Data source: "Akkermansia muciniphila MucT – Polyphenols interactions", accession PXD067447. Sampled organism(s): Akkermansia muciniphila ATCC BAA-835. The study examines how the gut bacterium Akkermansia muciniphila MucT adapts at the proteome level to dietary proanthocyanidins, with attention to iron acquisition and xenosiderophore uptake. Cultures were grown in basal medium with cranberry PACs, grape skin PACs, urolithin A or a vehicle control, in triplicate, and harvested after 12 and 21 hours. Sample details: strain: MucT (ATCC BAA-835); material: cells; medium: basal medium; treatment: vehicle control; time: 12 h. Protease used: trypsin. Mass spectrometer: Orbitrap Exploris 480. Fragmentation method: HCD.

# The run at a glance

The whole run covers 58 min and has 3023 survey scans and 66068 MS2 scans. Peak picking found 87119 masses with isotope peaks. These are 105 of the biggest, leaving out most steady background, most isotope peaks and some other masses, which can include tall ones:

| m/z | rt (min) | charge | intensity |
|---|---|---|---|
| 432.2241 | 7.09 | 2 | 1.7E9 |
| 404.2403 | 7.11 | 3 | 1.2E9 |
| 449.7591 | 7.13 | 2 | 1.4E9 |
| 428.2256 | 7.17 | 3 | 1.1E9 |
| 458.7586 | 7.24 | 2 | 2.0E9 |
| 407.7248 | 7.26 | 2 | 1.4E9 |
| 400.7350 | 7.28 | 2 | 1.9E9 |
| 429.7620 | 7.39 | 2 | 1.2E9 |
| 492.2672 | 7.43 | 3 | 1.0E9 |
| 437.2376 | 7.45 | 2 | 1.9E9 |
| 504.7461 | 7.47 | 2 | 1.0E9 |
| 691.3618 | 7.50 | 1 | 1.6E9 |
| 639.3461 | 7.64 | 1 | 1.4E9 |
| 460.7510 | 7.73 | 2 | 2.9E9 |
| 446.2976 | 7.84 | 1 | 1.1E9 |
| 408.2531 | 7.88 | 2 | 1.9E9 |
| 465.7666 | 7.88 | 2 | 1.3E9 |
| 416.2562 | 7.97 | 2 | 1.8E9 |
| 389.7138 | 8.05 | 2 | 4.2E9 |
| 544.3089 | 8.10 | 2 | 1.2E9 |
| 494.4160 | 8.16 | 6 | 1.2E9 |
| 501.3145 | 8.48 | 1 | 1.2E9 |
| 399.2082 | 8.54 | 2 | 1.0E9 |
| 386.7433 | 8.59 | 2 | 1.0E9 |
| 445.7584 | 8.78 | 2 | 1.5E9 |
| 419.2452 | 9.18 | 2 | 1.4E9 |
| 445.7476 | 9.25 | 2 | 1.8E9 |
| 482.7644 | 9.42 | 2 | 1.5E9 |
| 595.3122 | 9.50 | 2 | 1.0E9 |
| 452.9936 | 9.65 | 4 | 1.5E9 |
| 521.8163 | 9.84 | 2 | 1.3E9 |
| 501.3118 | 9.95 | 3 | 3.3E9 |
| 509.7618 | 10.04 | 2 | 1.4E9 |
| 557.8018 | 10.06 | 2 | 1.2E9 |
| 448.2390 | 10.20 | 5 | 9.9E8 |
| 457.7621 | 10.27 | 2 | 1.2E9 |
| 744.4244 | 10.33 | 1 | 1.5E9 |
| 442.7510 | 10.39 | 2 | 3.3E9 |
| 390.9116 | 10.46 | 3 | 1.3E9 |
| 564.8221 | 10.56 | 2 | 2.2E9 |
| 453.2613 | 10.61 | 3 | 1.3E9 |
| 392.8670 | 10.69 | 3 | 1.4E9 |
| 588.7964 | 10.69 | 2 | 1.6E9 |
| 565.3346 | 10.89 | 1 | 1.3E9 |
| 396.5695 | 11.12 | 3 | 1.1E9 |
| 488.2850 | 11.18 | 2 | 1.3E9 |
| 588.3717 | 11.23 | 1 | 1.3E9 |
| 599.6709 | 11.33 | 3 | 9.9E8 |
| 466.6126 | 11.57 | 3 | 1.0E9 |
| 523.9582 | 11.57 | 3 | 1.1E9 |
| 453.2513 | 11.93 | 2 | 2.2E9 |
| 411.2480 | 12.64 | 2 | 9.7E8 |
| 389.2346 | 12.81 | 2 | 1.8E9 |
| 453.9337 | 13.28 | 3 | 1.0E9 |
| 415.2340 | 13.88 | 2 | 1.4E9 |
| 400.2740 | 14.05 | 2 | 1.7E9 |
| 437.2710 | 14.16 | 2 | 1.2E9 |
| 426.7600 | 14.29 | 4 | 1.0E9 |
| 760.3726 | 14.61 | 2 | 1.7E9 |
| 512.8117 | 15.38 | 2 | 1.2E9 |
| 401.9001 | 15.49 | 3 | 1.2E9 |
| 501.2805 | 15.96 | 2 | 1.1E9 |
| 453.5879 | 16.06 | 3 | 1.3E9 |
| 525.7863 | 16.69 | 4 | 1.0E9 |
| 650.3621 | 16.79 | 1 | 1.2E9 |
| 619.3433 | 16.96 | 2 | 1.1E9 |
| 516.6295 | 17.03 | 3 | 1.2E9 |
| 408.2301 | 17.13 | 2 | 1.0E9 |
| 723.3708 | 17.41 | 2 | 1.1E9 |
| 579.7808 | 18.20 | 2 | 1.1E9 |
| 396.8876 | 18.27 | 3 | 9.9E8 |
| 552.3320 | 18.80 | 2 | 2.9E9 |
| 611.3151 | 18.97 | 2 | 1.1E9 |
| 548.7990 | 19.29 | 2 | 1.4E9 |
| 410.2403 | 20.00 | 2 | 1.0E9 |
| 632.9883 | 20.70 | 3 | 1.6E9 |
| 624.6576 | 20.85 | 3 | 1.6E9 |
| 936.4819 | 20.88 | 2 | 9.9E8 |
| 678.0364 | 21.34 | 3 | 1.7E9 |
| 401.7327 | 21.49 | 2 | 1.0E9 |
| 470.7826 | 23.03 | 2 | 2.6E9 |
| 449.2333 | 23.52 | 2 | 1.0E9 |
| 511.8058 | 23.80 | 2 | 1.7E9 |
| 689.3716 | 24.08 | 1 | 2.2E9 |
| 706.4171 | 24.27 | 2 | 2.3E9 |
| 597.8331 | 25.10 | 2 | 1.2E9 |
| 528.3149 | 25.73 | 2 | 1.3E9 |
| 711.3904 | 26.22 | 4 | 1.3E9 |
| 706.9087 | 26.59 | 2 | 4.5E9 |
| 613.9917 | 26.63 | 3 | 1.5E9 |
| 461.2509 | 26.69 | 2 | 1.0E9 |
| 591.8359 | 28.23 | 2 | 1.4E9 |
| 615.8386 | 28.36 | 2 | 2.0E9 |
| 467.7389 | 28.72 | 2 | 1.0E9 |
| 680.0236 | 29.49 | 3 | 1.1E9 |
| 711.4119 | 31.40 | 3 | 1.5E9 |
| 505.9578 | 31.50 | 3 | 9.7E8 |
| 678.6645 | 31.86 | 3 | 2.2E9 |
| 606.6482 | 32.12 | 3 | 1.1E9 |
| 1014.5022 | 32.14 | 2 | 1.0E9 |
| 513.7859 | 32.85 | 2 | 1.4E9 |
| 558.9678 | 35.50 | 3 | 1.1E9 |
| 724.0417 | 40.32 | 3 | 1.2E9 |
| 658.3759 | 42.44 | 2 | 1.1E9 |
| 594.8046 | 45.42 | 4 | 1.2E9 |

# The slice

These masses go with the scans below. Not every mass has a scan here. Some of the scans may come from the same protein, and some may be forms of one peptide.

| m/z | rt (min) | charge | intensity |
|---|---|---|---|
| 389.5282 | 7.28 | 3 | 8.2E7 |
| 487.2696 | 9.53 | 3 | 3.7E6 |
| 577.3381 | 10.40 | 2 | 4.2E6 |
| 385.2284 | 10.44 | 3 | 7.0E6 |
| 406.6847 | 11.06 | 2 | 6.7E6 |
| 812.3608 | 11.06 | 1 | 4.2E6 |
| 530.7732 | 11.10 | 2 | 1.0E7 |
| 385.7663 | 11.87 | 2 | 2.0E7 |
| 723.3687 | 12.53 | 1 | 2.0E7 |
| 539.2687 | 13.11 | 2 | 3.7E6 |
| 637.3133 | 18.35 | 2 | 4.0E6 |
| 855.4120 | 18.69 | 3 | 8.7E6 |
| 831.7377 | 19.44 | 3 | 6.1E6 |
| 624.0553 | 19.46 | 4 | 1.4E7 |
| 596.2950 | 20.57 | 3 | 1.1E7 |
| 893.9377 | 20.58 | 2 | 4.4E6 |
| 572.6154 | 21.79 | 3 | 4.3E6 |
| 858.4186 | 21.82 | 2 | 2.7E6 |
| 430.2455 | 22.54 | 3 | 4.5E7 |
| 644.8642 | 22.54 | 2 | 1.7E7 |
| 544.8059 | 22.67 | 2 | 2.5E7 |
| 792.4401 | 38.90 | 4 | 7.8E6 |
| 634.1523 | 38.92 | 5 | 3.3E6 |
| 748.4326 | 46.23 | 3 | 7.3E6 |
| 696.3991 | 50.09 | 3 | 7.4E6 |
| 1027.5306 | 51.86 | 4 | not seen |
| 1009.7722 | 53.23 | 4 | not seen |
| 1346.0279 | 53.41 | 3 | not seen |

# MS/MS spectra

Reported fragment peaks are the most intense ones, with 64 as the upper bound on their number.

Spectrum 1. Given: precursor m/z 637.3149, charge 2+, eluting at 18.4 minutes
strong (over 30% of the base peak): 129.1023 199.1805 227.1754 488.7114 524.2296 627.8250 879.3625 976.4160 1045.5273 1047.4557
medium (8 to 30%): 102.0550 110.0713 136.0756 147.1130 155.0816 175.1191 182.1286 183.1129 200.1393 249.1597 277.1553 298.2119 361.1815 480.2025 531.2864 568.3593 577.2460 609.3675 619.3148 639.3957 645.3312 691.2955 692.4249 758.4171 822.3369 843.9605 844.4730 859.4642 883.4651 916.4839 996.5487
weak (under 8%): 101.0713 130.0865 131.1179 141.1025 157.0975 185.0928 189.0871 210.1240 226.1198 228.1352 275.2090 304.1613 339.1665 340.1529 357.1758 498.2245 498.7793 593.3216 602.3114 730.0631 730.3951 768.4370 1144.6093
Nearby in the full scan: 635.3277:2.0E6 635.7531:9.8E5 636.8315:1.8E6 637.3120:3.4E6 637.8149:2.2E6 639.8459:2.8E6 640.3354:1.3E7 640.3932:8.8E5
Proposed peptide: LIAPGMNGSEER (0.99)
From: Uncharacterized protein (Amuc_1455, B2UL04)
Interpreted peaks:
488.71  y9 2+
976.42  y9
199.18  a2
227.18  b2
1047.46  y10
524.23  y10 2+
879.36  y8
691.30  y6
480.20  y9-NH3 2+
175.12  y1
822.34  y7
102.06  imm(E)
155.08  int(PG)
298.21  b3
304.16  y2
226.12  int(APG)
Probably co-isolated: QVEGTINGIGER [z=2] - b2 228.14, b3 357.18, y3 361.18, y5 531.29, y6 645.33, y7 758.42, y8 859.46, y9 916.48, y10 1045.53

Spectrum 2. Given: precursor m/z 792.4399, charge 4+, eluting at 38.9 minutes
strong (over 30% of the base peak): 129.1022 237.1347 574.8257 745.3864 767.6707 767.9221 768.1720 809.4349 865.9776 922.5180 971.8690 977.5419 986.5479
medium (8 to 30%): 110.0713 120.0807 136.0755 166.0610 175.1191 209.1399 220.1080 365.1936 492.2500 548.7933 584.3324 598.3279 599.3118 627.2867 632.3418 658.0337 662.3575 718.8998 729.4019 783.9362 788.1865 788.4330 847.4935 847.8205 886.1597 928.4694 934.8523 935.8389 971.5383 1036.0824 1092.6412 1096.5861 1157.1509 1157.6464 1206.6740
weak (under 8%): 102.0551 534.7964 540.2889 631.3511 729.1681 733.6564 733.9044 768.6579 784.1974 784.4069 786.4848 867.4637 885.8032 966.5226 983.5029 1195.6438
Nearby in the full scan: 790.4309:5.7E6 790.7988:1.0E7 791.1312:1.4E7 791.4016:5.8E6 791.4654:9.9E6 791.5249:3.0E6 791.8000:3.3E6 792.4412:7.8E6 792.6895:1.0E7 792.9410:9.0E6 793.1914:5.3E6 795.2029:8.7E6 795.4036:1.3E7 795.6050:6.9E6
Proposed peptide: VHQFDKVELVQILKPEDSFRELEVLR (0.99)
From: Serine--tRNA ligase (serS, B2UPP6)
Interpreted peaks:
745.39  y12 2+
237.13  b2
865.98  y14 2+
767.92  y25 4+ 13C
768.17  y25 4+ 13C2
986.55  y16 2+
977.54  y24 3+
809.43  y13 2+
574.83  y9 2+
922.52  y15 2+
767.67  y25 4+
365.19  b3
934.85  y23 3+
1036.08  y17 2+
788.43  p-NH3 4+ 13C
1157.65  y19 2+ 13C
662.36  b11 2+
120.08  imm(F)
175.12  y1
548.79  b9 2+
110.07  imm(H)
847.82  y21 3+ 13C
788.19  p-NH3 4+
209.14  a2
718.90  b12 2+
1157.15  y19 2+
632.34  y10 2+
598.33  b10 2+
847.49  y21 3+
1206.67  y20 2+
658.03  y16 3+
627.29  b5
492.25  b8 2+
1096.59  b9
1195.64  b10
983.50  b8
102.06  imm(E)

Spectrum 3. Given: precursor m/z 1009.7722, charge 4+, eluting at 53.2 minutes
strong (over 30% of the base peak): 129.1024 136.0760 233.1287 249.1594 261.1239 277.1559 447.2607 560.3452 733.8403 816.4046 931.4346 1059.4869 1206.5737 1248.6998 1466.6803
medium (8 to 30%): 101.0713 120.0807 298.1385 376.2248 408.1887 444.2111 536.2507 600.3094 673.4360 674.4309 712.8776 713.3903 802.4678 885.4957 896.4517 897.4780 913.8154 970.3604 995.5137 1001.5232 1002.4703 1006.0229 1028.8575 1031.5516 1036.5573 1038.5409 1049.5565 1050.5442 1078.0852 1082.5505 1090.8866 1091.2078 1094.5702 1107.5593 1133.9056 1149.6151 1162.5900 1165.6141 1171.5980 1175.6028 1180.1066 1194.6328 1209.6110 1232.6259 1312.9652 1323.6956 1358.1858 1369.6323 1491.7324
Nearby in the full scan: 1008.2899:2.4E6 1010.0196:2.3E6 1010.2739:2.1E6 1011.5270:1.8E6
Proposed peptide: LYVALLETYQQPDGSIRIPEALVPYFGADCIRPEQA (0.90)
From: Serine--tRNA ligase (serS, B2UPP6)
Interpreted peaks:
733.84  y13 2+
1059.49  y10
1466.68  y13
1206.57  y11
261.12  int(PY)
233.13  int(PY-CO)
931.43  y8
136.08  imm(Y)
249.16  a2
560.35  b5
447.26  b4
277.16  b2
816.40  y7
120.08  imm(F)
1002.47  y9
600.31  y5
444.21  y4
673.44  b6
376.22  b3
1369.63  y12
713.39  y6
802.47  b7
298.14  int(PEA)
1194.63  b10
885.50  b8-H2O
101.07  imm(Q)
536.25  int(PYFGA)

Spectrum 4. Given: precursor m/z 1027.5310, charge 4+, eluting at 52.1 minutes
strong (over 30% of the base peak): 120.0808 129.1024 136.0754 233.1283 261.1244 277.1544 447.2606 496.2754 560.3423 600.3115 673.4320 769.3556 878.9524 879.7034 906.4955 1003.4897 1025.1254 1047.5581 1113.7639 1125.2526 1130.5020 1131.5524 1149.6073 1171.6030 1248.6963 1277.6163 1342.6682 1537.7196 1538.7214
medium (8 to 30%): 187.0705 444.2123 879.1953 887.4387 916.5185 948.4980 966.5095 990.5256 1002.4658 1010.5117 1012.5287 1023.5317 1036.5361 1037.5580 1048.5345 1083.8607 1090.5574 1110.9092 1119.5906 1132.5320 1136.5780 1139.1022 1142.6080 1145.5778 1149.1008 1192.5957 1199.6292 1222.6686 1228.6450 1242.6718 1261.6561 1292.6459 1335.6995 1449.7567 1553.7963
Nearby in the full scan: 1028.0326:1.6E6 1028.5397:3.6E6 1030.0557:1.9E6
Proposed peptide: LYVALLETYQQPDGSIRIPEALVPYFGADC[+71.0371]IRPEQA (0.40)
From: Serine--tRNA ligase (serS, B2UPP6), if the peptide is right
Interpreted peaks:
769.36  y13 2+
600.31  y5
1538.72  y13 13C
136.08  imm(Y)
1537.72  y13
1277.62  y11
120.08  imm(F)
1149.61  y20-H2O 2+
560.34  b5
277.15  b2
673.43  b6
447.26  b4
444.21  y4
1002.47  y8
887.44  y7
1145.58  y30 3+

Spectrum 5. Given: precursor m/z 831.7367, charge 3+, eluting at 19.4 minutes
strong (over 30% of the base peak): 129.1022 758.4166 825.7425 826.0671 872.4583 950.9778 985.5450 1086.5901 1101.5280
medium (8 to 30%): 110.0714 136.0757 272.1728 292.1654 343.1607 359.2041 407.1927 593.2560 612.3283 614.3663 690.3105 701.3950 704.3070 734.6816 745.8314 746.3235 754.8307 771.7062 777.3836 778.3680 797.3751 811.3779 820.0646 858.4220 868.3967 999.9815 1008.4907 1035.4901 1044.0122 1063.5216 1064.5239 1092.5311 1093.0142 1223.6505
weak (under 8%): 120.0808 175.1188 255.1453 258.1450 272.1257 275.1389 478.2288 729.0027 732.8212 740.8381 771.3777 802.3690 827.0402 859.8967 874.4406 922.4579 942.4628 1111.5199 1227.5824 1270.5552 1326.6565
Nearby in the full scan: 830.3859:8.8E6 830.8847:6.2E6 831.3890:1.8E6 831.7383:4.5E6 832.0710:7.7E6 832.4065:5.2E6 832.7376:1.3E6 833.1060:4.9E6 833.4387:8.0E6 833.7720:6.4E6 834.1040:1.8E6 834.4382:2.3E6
Proposed peptide: YKDADGKNQFCHTLNGSGTALPR (0.99)
From: Serine--tRNA ligase (serS, B2UPP6)
Interpreted peaks:
826.07  p-NH3 3+
1101.53  y21 2+
872.46  y9
825.74  p-H2O 3+
950.98  y18 2+
985.55  y10
1086.59  y11
758.42  y8
292.17  b2
593.26  b5
1044.01  y20 2+
1093.01  y21-NH3 2+
1008.49  y19 2+
407.19  b3
777.38  y22 3+
754.83  b13 2+
704.31  b12 2+
136.08  imm(Y)
811.38  b14 2+
858.42  y16 2+
734.68  y21 3+
272.17  y2
614.37  y6
868.40  b15 2+
612.33  y12 2+
778.37  b7
701.40  y7
1223.65  y12
999.98  y19-NH3 2+
745.83  b13-H2O 2+
746.32  b13-NH3 2+
110.07  imm(H)
1035.49  y20-NH3 2+
942.46  y18-NH3 2+
802.37  b14-H2O 2+
1326.66  y13
275.14  b2-NH3
255.15  y2-NH3
1111.52  b21 2+
1270.56  b11
120.08  imm(F)
922.46  y17 2+
175.12  y1
478.23  b4

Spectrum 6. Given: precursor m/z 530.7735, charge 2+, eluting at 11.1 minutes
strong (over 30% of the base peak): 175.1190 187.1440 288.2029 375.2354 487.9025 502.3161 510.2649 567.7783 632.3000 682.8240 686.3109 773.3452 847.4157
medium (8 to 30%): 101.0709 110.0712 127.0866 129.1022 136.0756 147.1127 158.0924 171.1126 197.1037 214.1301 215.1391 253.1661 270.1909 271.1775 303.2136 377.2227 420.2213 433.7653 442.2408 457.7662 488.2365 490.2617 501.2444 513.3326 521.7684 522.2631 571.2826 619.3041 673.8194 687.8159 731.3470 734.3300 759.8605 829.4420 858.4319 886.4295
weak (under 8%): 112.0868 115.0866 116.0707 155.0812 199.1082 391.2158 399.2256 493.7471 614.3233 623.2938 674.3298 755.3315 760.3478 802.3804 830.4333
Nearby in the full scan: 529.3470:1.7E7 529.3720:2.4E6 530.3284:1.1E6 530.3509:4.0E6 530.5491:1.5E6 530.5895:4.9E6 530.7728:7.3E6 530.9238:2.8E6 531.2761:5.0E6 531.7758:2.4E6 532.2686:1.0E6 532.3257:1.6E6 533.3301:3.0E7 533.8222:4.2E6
Proposed peptide: GRIDEDSIR (0.99)
From: DNA primase (dnaG, B2UM01)
Interpreted peaks:
175.12  y1
686.31  b6
375.24  y3
288.20  y2
773.35  b7
847.42  y7
734.33  y6
619.30  y5
442.24  b4
197.10  b2-NH3
271.18  y2-NH3
858.43  a8
886.43  b8
521.77  p-H2O 2+
158.09  y1-NH3
522.26  p-NH3 2+
214.13  b2
270.19  y2-H2O
490.26  y4
571.28  b5
493.75  y8-NH3 2+
755.33  b7-H2O
112.09  imm(R-NH3)

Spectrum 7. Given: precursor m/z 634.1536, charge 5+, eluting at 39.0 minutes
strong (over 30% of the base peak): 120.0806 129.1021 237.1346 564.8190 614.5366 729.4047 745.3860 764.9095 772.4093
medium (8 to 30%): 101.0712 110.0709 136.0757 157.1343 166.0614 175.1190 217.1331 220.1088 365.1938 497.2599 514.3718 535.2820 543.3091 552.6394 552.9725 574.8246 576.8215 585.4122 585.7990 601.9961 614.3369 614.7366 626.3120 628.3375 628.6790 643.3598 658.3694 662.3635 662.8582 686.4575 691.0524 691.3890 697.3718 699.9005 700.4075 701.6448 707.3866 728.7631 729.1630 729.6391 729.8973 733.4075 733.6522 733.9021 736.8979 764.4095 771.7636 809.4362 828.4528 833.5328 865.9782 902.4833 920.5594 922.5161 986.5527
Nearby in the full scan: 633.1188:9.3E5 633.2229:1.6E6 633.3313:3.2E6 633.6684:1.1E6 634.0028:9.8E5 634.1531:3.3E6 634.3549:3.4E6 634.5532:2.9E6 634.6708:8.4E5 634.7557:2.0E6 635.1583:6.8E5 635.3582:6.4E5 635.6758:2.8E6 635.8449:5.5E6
Same neutral mass as scan 2, at another charge and at about the same time. The peaks in common include scan 2's b11 2+, y1, y9 2+, y12 2+, y13 2+, y14 2+, y15 2+ and y16 2+.
Proposed peptide: VHQFDKVELVQILKPEDSFRELEVLR (0.90)
From: Serine--tRNA ligase (serS, B2UPP6)
Interpreted peaks:
745.39  y12 2+
614.54  y25 5+ 13C
237.13  b2
120.08  imm(F)
614.74  y25 5+ 13C2
809.44  y13 2+
497.26  y12 3+
614.34  y25 5+
865.98  y14 2+
771.76  y19 3+
175.12  y1
691.39  y17 3+ 13C
574.82  y9 2+
110.07  imm(H)
922.52  y15 2+
365.19  b3
691.05  y17 3+
662.36  b11 2+
986.55  y16 2+
101.07  imm(Q)
Probably co-isolated: NGHLKFSPTSFTALLLR [z=3] - y4 514.37, y5 585.41, y6 686.46, y8 920.56

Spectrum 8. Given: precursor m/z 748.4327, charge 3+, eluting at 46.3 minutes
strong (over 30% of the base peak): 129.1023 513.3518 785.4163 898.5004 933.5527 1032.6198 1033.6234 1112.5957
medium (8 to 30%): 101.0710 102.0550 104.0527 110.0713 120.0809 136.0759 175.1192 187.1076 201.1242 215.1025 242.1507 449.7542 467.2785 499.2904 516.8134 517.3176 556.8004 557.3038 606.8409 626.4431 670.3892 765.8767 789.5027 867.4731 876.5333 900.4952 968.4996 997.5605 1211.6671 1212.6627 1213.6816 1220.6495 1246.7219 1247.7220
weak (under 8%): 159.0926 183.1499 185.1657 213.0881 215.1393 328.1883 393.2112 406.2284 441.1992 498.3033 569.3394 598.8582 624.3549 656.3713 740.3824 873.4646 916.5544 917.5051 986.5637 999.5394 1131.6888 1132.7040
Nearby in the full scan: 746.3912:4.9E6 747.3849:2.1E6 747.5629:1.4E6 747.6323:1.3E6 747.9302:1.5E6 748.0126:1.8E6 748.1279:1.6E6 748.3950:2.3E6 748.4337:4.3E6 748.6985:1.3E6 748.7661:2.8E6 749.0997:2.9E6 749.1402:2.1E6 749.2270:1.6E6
Proposed peptide: RVLEATDIVDVVGSYLPLKR (0.99)
From: DNA primase (dnaG, B2UM01)
Interpreted peaks:
933.55  y8
785.42  b7
1112.60  b10
898.50  b8
1033.62  y9 13C
1032.62  y9
513.35  y4
136.08  imm(Y)
120.08  b2-NH3 2+
1212.66  b11 13C
1247.72  y11 13C
449.75  b8 2+
175.12  y1
876.53  y7
1211.67  b11
557.30  b10 2+ 13C
499.29  b9 2+
556.80  b10 2+
1246.72  y11
789.50  y6
215.10  int(VD)
997.56  b9
517.32  y9 2+ 13C
102.06  imm(E)
516.81  y9 2+
670.39  b6
467.28  y8 2+
187.11  int(VD-CO)
1131.69  y10
498.30  b4
328.19  int(DIV)
569.34  b5
393.21  b7 2+

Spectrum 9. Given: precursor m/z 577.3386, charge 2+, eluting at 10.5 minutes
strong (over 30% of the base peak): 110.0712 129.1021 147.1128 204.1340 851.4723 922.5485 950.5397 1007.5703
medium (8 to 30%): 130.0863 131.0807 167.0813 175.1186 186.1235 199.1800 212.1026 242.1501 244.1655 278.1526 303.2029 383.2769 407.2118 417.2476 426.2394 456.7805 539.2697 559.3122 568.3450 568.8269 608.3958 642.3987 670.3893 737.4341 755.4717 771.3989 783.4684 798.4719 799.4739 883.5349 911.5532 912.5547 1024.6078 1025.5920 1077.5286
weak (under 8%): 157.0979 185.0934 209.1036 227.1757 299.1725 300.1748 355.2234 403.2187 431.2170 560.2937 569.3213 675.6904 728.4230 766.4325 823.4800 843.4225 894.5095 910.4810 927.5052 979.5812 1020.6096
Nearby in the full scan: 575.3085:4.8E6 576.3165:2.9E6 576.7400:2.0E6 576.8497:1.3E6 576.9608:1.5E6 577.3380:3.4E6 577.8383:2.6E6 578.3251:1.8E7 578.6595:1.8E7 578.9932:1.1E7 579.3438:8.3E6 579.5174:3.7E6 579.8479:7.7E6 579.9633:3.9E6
Proposed peptide: ILRPQENVGK (0.99)
From: DNA primase (dnaG, B2UM01)
Interpreted peaks:
129.10  y1-H2O
851.47  b7
204.13  y2
922.55  a8
950.54  b8
1007.57  b9
147.11  y1
737.43  b6
426.24  b7 2+
383.28  b3
568.83  p-NH3 2+
130.09  y1-NH3
186.12  y2-H2O
771.40  y7
199.18  a2
303.20  y3
608.40  b5
417.25  y4
910.48  y8-NH3
927.51  y8
823.48  a7
157.10  int(VG)
227.18  b2

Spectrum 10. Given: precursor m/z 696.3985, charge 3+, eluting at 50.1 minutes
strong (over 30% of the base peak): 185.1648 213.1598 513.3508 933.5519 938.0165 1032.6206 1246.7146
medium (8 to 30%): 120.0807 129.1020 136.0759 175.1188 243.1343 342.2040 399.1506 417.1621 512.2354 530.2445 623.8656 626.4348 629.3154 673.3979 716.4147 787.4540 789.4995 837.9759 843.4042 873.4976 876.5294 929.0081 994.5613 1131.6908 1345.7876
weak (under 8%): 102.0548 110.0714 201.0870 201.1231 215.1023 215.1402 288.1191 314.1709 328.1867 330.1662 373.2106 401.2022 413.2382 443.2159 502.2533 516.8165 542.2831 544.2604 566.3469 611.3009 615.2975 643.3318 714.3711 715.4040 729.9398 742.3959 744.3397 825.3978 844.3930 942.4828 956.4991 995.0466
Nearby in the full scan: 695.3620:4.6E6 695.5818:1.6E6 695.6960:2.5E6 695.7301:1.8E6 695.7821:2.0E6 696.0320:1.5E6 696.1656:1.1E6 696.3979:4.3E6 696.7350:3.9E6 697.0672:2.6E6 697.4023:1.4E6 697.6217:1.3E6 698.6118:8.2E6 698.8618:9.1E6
Compared with scan 8, the neutral mass is about 156.10 Da lighter. The peaks in common include that scan's y4, y6, y7, y8, y9, y9 2+, y10 and y11. Moved by the same mass: that scan's b4 to 342.20 (b3 here), b5 to 413.24 (b4 here), b7 to 629.32 (b6 here), b8 to 742.40 (b7 here), b10 to 956.50 (b9 here).
Proposed peptide: VLEATDIVDVVGSYLPLKR (0.99)
From: DNA primase (dnaG, B2UM01)
Interpreted peaks:
933.55  y8
185.16  a2
1032.62  y9
213.16  b2
1246.71  y11
513.35  y4
938.02  y17 2+
1345.79  y12
873.50  y16 2+
1131.69  y10
876.53  y7
175.12  y1
837.98  y15 2+
417.16  int(EATD)
673.40  y12 2+
626.43  y5
789.50  y6
929.01  y17-H2O 2+
342.20  b3
243.13  int(LE)
994.56  y18 2+
787.45  y14 2+
629.32  b6
623.87  y11 2+
136.08  imm(Y)
729.94  y13 2+
401.20  int(ATDI)
314.17  int(LEA)
611.30  b6-H2O
956.50  b9
516.82  y9 2+
330.17  int(TDI)
328.19  int(DIV)
215.14  int(LE-CO)
742.40  b7
443.22  int(DIVD)
102.05  imm(E)
413.24  b4
201.09  int(EA)
215.10  int(VD)
288.12  int(ATD)
566.35  y10 2+

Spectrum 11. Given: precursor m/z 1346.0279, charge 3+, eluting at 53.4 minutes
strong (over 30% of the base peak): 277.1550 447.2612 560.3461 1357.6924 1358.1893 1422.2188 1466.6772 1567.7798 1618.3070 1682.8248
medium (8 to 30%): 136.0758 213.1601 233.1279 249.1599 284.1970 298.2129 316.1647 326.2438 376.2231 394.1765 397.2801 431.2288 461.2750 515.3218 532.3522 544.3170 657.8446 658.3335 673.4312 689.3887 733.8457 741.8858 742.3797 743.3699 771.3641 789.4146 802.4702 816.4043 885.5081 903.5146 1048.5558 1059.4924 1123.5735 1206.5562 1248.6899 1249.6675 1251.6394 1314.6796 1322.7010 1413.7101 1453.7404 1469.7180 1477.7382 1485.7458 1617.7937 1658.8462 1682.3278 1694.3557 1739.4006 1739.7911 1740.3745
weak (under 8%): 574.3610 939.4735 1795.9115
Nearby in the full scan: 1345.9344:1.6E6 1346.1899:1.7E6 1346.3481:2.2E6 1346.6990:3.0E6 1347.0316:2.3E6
The same neutral mass as scan 3, at another charge and at about the same time. The peaks in common include scan 3's b5, b6, b7, y7, y10, y11, y13 and y13 2+.
Proposed peptide: LYVALLETYQQPDGSIRIPEALVPYFGADCIRPEQA (0.90)
From: Serine--tRNA ligase (serS, B2UPP6)
Interpreted peaks:
1358.19  y25 2+ 13C
1466.68  y13
560.35  b5
1357.69  y25 2+
447.26  b4
1618.31  y29 2+ 13C
277.16  b2
1682.82  y30 2+ 13C
1251.64  y23 2+
376.22  b3
733.85  y13 2+
673.43  b6
816.40  y7
397.28  int(VALL)
802.47  b7
1485.75  y27 2+
532.35  a5
1059.49  y10
249.16  a2
1206.56  y11
213.16  int(LV)
136.08  imm(Y)
1617.79  y29 2+
1682.33  y30 2+
1322.70  b11
903.51  b8
885.51  b8-H2O
284.20  int(VAL)
298.21  int(ALL)

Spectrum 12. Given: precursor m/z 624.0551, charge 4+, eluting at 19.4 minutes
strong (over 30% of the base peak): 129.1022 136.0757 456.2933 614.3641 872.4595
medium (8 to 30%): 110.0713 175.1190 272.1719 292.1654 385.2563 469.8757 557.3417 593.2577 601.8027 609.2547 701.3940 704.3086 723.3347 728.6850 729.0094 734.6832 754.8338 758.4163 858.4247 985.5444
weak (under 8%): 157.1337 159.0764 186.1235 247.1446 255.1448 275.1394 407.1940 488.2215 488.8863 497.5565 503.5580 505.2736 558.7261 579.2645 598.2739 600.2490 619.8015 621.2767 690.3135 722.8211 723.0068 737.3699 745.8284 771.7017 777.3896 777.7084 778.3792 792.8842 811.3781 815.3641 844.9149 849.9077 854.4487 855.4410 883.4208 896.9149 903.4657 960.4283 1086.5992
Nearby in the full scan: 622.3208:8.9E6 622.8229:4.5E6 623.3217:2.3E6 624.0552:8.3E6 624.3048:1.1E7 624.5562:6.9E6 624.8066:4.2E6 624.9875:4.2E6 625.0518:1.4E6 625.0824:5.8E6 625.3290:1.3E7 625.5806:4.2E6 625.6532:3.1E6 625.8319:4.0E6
The same neutral mass as scan 5, in a different charge state and at about the same time. Shared peaks include scan 5's y7, y8, y9, y10, y11, y16 2+, y21 3+ and y22 3+.
Proposed peptide: YKDADGKNQFCHTLNGSGTALPR (0.99)
From: Serine--tRNA ligase (serS, B2UPP6)
Interpreted peaks:
456.29  y4
872.46  y9
614.36  y6
136.08  imm(Y)
758.42  y8
272.17  y2
385.26  y3
734.68  y21 3+
557.34  y5
292.17  b2
701.39  y7
985.54  y10
593.26  b5
110.07  imm(H)
704.31  b12 2+
754.83  b13 2+
858.42  y16 2+
175.12  y1
469.88  b12 3+
503.56  b13 3+
255.14  y2-NH3
854.45  y9-H2O
275.14  b2-NH3
778.38  b7
407.19  b3
849.91  y16-NH3 2+
855.44  y9-NH3
159.08  int(GT)
745.83  b13-H2O 2+
896.91  b16 2+
777.39  y22 3+
792.88  y15-NH3 2+
1086.60  y11
579.26  b15 3+
737.37  y14 2+
619.80  p-NH3 4+
598.27  b16 3+
186.12  int(GK)
811.38  b14 2+
960.43  b18-NH3 2+

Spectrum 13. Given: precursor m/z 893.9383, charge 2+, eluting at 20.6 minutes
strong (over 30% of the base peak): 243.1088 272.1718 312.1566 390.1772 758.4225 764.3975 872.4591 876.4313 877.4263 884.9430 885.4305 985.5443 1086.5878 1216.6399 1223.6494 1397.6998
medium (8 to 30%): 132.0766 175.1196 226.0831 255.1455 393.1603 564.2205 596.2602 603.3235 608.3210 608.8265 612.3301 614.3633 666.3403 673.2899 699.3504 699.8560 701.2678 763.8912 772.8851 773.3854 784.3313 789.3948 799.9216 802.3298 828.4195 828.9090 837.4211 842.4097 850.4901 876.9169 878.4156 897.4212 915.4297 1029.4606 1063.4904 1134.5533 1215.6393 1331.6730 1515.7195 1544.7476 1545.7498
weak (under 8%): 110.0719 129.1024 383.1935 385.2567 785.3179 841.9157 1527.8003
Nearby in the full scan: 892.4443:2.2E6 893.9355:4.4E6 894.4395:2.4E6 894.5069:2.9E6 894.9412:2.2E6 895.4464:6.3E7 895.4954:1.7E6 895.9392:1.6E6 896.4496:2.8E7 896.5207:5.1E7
Compared with scan 5, the neutral mass is about 706.33 Da lighter. The peaks in common include that scan's y2, y6, y8, y9, y10, y11, y12 and y12 2+. Moved by the same mass: that scan's b11 to 564.22 (b4 here).
Proposed peptide: NQFC[+71.0371]HTLNGSGTALPR (0.90)
From: Serine--tRNA ligase (serS, B2UPP6)
Interpreted peaks:
885.43  p-NH3 2+
1086.59  y11
1223.65  y12
243.11  b2
872.46  y9
985.54  y10
390.18  b3
884.94  p-H2O 2+
758.42  y8
272.17  y2
1397.70  y13
773.39  y14 2+ 13C
772.89  y14 2+
175.12  y1
802.33  b6
699.86  y13 2+ 13C
612.33  y12 2+
699.35  y13 2+
226.08  b2-NH3
564.22  b4
255.15  y2-NH3
1545.75  y14 13C
603.32  y12-H2O 2+
1544.75  y14
763.89  y14-H2O 2+
1029.46  b8
1515.72  b14
784.33  b6-H2O
614.36  y6
385.26  y3
110.07  imm(H)

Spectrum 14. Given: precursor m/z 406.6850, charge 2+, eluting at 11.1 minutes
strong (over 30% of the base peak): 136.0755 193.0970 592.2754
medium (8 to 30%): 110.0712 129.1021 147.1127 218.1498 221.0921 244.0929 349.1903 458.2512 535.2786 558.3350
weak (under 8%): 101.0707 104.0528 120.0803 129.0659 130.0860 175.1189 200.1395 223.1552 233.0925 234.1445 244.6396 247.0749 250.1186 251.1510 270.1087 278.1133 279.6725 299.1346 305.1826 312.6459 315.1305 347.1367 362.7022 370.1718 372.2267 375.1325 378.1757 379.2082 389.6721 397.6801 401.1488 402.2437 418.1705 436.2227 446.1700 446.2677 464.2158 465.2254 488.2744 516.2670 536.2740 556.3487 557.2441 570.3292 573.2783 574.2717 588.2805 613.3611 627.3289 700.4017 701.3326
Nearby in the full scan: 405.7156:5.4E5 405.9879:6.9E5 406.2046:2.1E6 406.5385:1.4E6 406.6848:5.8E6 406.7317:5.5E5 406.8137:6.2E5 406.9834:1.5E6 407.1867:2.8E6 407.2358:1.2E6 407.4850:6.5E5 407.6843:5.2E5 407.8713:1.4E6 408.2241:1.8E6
Proposed peptide: GYGADMAK (0.99)
From: DNA primase (dnaG, B2UM01)
Interpreted peaks:
193.10  a2
592.28  y6
136.08  imm(Y)
129.10  y1-H2O
244.09  int(GAD)
218.15  y2
349.19  y3
147.11  y1
221.09  b2
464.22  y4
446.17  b5-H2O
250.12  a3
130.09  y1-NH3
375.13  int(GADM)
104.05  imm(M)
278.11  b3
101.07  int(GA-CO)
200.14  y2-H2O
397.68  p-H2O 2+
247.07  int(DM)
378.18  y7 2+
129.07  int(GA)
Probably co-isolated: HLAGHQDPWR [z=3] - y1 175.12, b2 251.15, b4 379.21, y3 458.25, b5 516.27, y4 573.28, y5 701.33

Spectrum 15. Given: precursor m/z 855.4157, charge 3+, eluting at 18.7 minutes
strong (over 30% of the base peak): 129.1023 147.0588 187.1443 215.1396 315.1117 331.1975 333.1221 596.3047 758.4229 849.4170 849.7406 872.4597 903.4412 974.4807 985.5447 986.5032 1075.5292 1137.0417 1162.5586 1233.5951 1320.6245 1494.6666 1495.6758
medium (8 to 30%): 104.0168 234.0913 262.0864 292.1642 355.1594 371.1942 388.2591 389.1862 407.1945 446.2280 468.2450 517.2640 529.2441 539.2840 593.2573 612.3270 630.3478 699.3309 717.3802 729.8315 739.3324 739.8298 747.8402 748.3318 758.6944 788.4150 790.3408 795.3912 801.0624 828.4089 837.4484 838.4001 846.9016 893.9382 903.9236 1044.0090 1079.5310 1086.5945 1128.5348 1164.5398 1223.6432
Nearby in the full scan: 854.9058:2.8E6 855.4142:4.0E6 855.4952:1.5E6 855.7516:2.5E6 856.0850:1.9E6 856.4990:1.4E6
Proposed peptide: YKDADGKNQFC[+71.0371]HTLNGSGTALPR (0.35)
From: Serine--tRNA ligase (serS, B2UPP6), if the peptide is right
Interpreted peaks:
1137.04  y21 2+
849.74  p-NH3 3+
986.50  y18 2+
849.42  p-H2O 3+
872.46  y9
985.54  y10
758.42  y8
846.90  b14 2+
1086.59  y11
389.19  b3-H2O
801.06  y22 3+
593.26  b5
1079.53  y20 2+
1128.53  y21-NH3 2+
790.34  b13 2+
1044.01  y19 2+
292.16  b2
371.19  y8-NH3 2+
739.83  b12 2+
612.33  y12 2+
1223.64  y12
407.19  b3
828.41  y15-NH3 2+
893.94  y16 2+
903.92  b15 2+

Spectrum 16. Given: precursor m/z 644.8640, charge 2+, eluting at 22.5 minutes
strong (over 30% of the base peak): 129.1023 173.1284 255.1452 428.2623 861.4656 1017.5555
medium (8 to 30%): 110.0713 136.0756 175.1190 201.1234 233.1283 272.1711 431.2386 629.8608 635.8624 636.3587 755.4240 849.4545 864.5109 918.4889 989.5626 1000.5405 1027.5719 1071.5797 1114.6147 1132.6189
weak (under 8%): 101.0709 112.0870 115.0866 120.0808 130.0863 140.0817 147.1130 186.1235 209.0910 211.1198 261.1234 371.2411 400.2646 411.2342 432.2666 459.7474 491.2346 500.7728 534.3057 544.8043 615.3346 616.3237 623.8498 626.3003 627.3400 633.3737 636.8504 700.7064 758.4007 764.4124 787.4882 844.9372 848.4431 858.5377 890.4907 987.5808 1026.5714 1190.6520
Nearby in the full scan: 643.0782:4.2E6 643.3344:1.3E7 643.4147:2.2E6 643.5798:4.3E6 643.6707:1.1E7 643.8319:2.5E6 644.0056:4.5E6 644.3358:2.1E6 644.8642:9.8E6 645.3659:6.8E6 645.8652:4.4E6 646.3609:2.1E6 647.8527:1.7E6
Proposed peptide: SIARPMVYVPR (0.99)
From: Uncharacterized protein (Amuc_1455, B2UL04)
Interpreted peaks:
861.47  y7
1017.56  b9
255.15  y2-NH3
173.13  a2
428.26  b4
989.56  a9
918.49  b8
1071.58  y9-NH3
136.08  imm(Y)
201.12  b2
175.12  y1
272.17  y2
755.42  b7
636.36  p-H2O 2+ 13C
635.86  p-H2O 2+
431.24  y7 2+
1114.61  b10
500.77  b9-NH3 2+
112.09  imm(R-NH3)
534.31  y4
544.80  y9 2+
459.75  b8 2+
633.37  y5
400.26  a4
890.49  a8
764.41  y6
411.23  b4-NH3
491.23  int(PMVY)
371.24  y3

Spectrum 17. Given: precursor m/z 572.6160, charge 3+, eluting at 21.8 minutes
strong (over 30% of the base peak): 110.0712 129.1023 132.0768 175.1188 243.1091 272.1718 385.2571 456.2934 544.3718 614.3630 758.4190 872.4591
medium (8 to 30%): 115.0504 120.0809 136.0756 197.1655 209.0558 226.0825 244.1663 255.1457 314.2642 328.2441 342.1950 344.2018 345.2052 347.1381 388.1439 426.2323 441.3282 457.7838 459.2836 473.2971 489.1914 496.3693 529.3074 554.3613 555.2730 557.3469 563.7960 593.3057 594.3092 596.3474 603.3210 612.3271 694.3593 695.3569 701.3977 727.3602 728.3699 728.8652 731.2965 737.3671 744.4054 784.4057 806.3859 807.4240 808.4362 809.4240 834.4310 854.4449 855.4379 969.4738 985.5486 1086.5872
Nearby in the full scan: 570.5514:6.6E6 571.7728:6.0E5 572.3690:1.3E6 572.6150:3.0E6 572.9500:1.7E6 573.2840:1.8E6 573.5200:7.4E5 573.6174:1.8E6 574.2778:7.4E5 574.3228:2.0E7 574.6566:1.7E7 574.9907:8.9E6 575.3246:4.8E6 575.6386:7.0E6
Against scan 13, the neutral mass is about 71.04 Da lighter. Recurring here: scan 13's y2, y3, y6, y8, y9, y10, y11 and y12 2+. Moved by the same mass, divided by the ion's charge: that scan's b6 to 731.30, y14 2+ to 737.37.
Proposed peptide: NQFCHTLNGSGTALPR (0.99)
From: Serine--tRNA ligase (serS, B2UPP6)
Interpreted peaks:
614.36  y6
456.29  y4
758.42  y8
872.46  y9
272.17  y2
385.26  y3
175.12  y1
110.07  imm(H)
243.11  b2
737.37  y14 2+
557.35  y5
701.40  y7
985.55  y10
226.08  b2-NH3
1086.59  y11
728.87  y14-NH3 2+
612.33  y12 2+
120.08  imm(F)
255.15  y2-NH3
388.14  int(FCH)
603.32  y12-H2O 2+
731.30  b6
854.44  y9-H2O
728.37  y14-H2O 2+
489.19  int(FCHT)
855.44  y9-NH3
596.35  y6-H2O
342.20  y7-H2O 2+

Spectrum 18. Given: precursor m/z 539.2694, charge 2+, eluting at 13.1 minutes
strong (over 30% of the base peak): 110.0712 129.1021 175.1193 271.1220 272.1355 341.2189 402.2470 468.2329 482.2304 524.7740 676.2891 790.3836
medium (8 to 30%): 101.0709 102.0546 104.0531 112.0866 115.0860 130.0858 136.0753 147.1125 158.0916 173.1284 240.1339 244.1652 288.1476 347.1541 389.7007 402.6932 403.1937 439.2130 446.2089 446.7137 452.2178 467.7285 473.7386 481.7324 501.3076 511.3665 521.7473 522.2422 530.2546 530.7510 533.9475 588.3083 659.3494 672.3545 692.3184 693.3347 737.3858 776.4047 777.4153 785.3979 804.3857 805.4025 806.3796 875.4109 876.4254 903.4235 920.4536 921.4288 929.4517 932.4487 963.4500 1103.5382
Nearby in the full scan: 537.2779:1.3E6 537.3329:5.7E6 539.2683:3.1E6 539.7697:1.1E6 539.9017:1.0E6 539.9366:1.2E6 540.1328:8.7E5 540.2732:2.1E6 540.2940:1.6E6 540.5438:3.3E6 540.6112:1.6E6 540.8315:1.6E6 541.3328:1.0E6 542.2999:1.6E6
Proposed peptide: MRMAADNLR (0.99)
From: DNA primase (dnaG, B2UM01)
Interpreted peaks:
790.38  y7
676.29  b6
175.12  y1
402.25  y3
272.14  b5-H2O 2+
271.12  b2-NH3
659.35  y6
104.05  imm(M)
530.75  p-NH3 2+
903.42  b8
530.25  p-H2O 2+
452.22  b8 2+
929.45  y8-NH3
112.09  imm(R-NH3)
288.15  b2
588.31  y5
158.09  y1-NH3
473.74  y8 2+

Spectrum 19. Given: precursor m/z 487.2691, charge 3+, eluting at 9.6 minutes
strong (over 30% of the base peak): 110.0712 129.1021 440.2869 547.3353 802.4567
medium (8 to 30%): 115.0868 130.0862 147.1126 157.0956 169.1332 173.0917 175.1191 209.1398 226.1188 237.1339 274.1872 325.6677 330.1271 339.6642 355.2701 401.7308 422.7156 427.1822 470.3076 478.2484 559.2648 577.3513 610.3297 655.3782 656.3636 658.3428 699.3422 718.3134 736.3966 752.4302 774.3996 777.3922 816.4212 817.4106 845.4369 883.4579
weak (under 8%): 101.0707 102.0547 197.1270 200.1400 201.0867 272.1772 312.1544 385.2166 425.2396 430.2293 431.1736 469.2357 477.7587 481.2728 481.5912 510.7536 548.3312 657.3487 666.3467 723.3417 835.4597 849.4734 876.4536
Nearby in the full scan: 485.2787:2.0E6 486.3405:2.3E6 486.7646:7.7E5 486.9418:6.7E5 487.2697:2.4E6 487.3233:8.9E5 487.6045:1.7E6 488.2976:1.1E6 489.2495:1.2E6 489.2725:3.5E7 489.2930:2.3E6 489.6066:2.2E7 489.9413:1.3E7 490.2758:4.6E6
Proposed peptide: KTAEEVPQHPPVK (0.99)
From: DNA primase (dnaG, B2UM01)
Interpreted peaks:
129.10  y1-H2O
110.07  imm(H)
440.29  y4
802.46  y7
147.11  y1
401.73  y7 2+
559.26  b5
658.34  b6
130.09  y1-NH3
577.35  y5
883.46  b8
330.13  int(AEE)
430.23  b4
481.59  p-NH3 3+
431.17  int(TAEE)
102.05  imm(E)
657.35  b12 2+
101.07  imm(Q)
510.75  b9 2+
481.27  p-H2O 3+
666.35  y12 2+

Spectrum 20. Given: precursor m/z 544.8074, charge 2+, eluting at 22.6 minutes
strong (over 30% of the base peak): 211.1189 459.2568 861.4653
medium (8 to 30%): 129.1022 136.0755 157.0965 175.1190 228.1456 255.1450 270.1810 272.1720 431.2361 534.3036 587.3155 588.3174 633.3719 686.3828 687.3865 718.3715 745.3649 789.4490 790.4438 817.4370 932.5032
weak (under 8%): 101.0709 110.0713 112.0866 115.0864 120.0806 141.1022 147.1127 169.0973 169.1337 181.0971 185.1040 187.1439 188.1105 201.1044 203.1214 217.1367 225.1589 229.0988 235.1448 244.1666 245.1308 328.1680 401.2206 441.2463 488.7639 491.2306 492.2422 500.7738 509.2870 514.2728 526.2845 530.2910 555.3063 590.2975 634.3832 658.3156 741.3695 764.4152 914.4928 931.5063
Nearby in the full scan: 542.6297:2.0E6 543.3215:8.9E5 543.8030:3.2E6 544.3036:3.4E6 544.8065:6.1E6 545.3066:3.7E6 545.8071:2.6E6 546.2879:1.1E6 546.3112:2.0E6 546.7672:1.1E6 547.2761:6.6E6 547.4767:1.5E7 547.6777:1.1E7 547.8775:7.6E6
Relative to scan 16, this peptide measures about 200.11 Da lighter. Shared peaks include that scan's y1, y2, y4, y5, y6, y7 and y7 2+. Moved by the same mass: scan 16's b4 to 228.15 (b2 here), b7 to 555.31 (b5 here), b8 to 718.37 (b6 here), b9 to 817.44 (b7 here), b10 to 914.49 (b8 here).
Proposed peptide: ARPMVYVPR (0.99)
From: Uncharacterized protein (Amuc_1455, B2UL04)
Interpreted peaks:
861.47  y7
211.12  b2-NH3
459.26  int(VYVP)
817.44  b7
228.15  b2
255.15  y2-NH3
431.24  y7 2+
718.37  b6
175.12  y1
136.08  imm(Y)
789.45  a7
633.37  y5
534.30  y4
272.17  y2
764.42  y6
500.77  y8-NH3 2+
555.31  b5
914.49  b8
229.10  int(PM)
491.23  int(PMVY)
328.17  int(PMV)
112.09  imm(R-NH3)
509.29  y8 2+
590.30  int(PMVYV)
201.10  int(PM-CO)

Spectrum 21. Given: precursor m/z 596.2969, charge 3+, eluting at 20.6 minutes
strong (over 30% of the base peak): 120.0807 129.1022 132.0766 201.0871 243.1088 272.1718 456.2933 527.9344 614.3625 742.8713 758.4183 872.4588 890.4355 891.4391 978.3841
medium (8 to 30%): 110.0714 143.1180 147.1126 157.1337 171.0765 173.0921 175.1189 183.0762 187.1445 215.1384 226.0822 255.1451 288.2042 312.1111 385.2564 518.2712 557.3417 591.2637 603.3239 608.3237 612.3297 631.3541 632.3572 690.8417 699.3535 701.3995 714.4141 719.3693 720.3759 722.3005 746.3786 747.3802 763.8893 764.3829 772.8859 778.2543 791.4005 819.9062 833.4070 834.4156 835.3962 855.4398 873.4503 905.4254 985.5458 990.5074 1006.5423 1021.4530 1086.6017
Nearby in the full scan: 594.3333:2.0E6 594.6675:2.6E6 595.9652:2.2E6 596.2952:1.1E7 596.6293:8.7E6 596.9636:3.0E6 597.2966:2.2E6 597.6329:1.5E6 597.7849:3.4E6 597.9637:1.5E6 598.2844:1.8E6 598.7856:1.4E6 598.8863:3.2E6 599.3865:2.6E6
Same neutral mass as scan 13, in a different charge state and at about the same time. Shared peaks include scan 13's y6, y8, y9, y10, y11, y12 2+, y13 2+ and y14 2+.
Proposed peptide: NQFC[+71.0371]HTLNGSGTALPR (0.90)
From: Serine--tRNA ligase (serS, B2UPP6)
Interpreted peaks:
614.36  y6
872.46  y9
758.42  y8
456.29  y4
243.11  b2
120.08  imm(F)
272.17  y2
701.40  y7
385.26  y3
226.08  b2-NH3
557.34  y5
772.89  y14 2+
1086.60  y11
612.33  y12 2+
985.55  y10
110.07  imm(H)
175.12  y1
173.09  int(TA)
255.15  y2-NH3
699.35  y13 2+
187.14  int(TL-CO)
690.84  y13-NH3 2+
603.32  y12-H2O 2+
312.11  int(C[+71.0371]H)
215.14  int(TL)
855.44  y9-NH3

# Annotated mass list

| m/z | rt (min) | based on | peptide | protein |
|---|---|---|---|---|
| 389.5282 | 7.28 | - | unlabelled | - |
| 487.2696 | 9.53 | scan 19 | KTAEEVPQHPPVK | dnaG |
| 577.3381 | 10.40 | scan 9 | ILRPQENVGK | dnaG |
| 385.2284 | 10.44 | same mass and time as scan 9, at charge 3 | ILRPQENVGK | dnaG |
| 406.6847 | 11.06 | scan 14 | GYGADMAK | dnaG |
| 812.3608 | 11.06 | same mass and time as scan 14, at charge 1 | GYGADMAK | dnaG |
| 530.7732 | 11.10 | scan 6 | GRIDEDSIR | dnaG |
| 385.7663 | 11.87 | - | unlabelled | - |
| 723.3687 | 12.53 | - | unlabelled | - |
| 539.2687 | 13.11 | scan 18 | MRMAADNLR | dnaG |
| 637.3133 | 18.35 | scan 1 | LIAPGMNGSEER | Uncharacterized protein (B2UL04) |
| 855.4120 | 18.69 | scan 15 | YKDADGKNQFC[+71.0371]HTLNGSGTALPR (only a guess) | serS, if the peptide is right |
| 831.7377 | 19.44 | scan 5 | YKDADGKNQFCHTLNGSGTALPR | serS |
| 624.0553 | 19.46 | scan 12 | YKDADGKNQFCHTLNGSGTALPR | serS |
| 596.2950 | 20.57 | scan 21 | NQFC[+71.0371]HTLNGSGTALPR | serS |
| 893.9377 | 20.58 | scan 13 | NQFC[+71.0371]HTLNGSGTALPR | serS |
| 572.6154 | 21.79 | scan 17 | NQFCHTLNGSGTALPR | serS |
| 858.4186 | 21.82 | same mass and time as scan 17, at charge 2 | NQFCHTLNGSGTALPR | serS |
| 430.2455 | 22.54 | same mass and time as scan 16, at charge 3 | SIARPMVYVPR | Uncharacterized protein (B2UL04) |
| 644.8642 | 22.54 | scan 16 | SIARPMVYVPR | Uncharacterized protein (B2UL04) |
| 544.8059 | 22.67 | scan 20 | ARPMVYVPR | Uncharacterized protein (B2UL04) |
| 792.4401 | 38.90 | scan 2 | VHQFDKVELVQILKPEDSFRELEVLR | serS |
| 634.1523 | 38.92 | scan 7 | VHQFDKVELVQILKPEDSFRELEVLR | serS |
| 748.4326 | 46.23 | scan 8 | RVLEATDIVDVVGSYLPLKR | dnaG |
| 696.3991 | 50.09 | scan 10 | VLEATDIVDVVGSYLPLKR | dnaG |
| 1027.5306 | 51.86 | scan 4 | LYVALLETYQQPDGSIRIPEALVPYFGADC[+71.0371]IRPEQA (only a guess) | serS, if the peptide is right |
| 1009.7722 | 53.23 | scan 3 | LYVALLETYQQPDGSIRIPEALVPYFGADCIRPEQA | serS |
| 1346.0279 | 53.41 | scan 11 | LYVALLETYQQPDGSIRIPEALVPYFGADCIRPEQA | serS |

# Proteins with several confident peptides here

- Scans 1, 16 and 20: 3 peptides of Uncharacterized protein (Amuc_1455, B2UL04). These scans cover residues 243-265 of its 337 residues.
- Scans 2, 3, 5, 7, 11, 12, 13, 17 and 21: 4 peptides of Serine--tRNA ligase (serS, B2UPP6). These scans cover residues 278-303 and 368-426 of its 426 residues. Scans 4 and 15 may belong here too.
- Scans 6, 8, 9, 10, 14, 18 and 19: 7 peptides of DNA primase (dnaG, B2UM01). These scans cover residues 2-30, 147-154, 222-231, 418-426 and 447-459 of its 599 residues.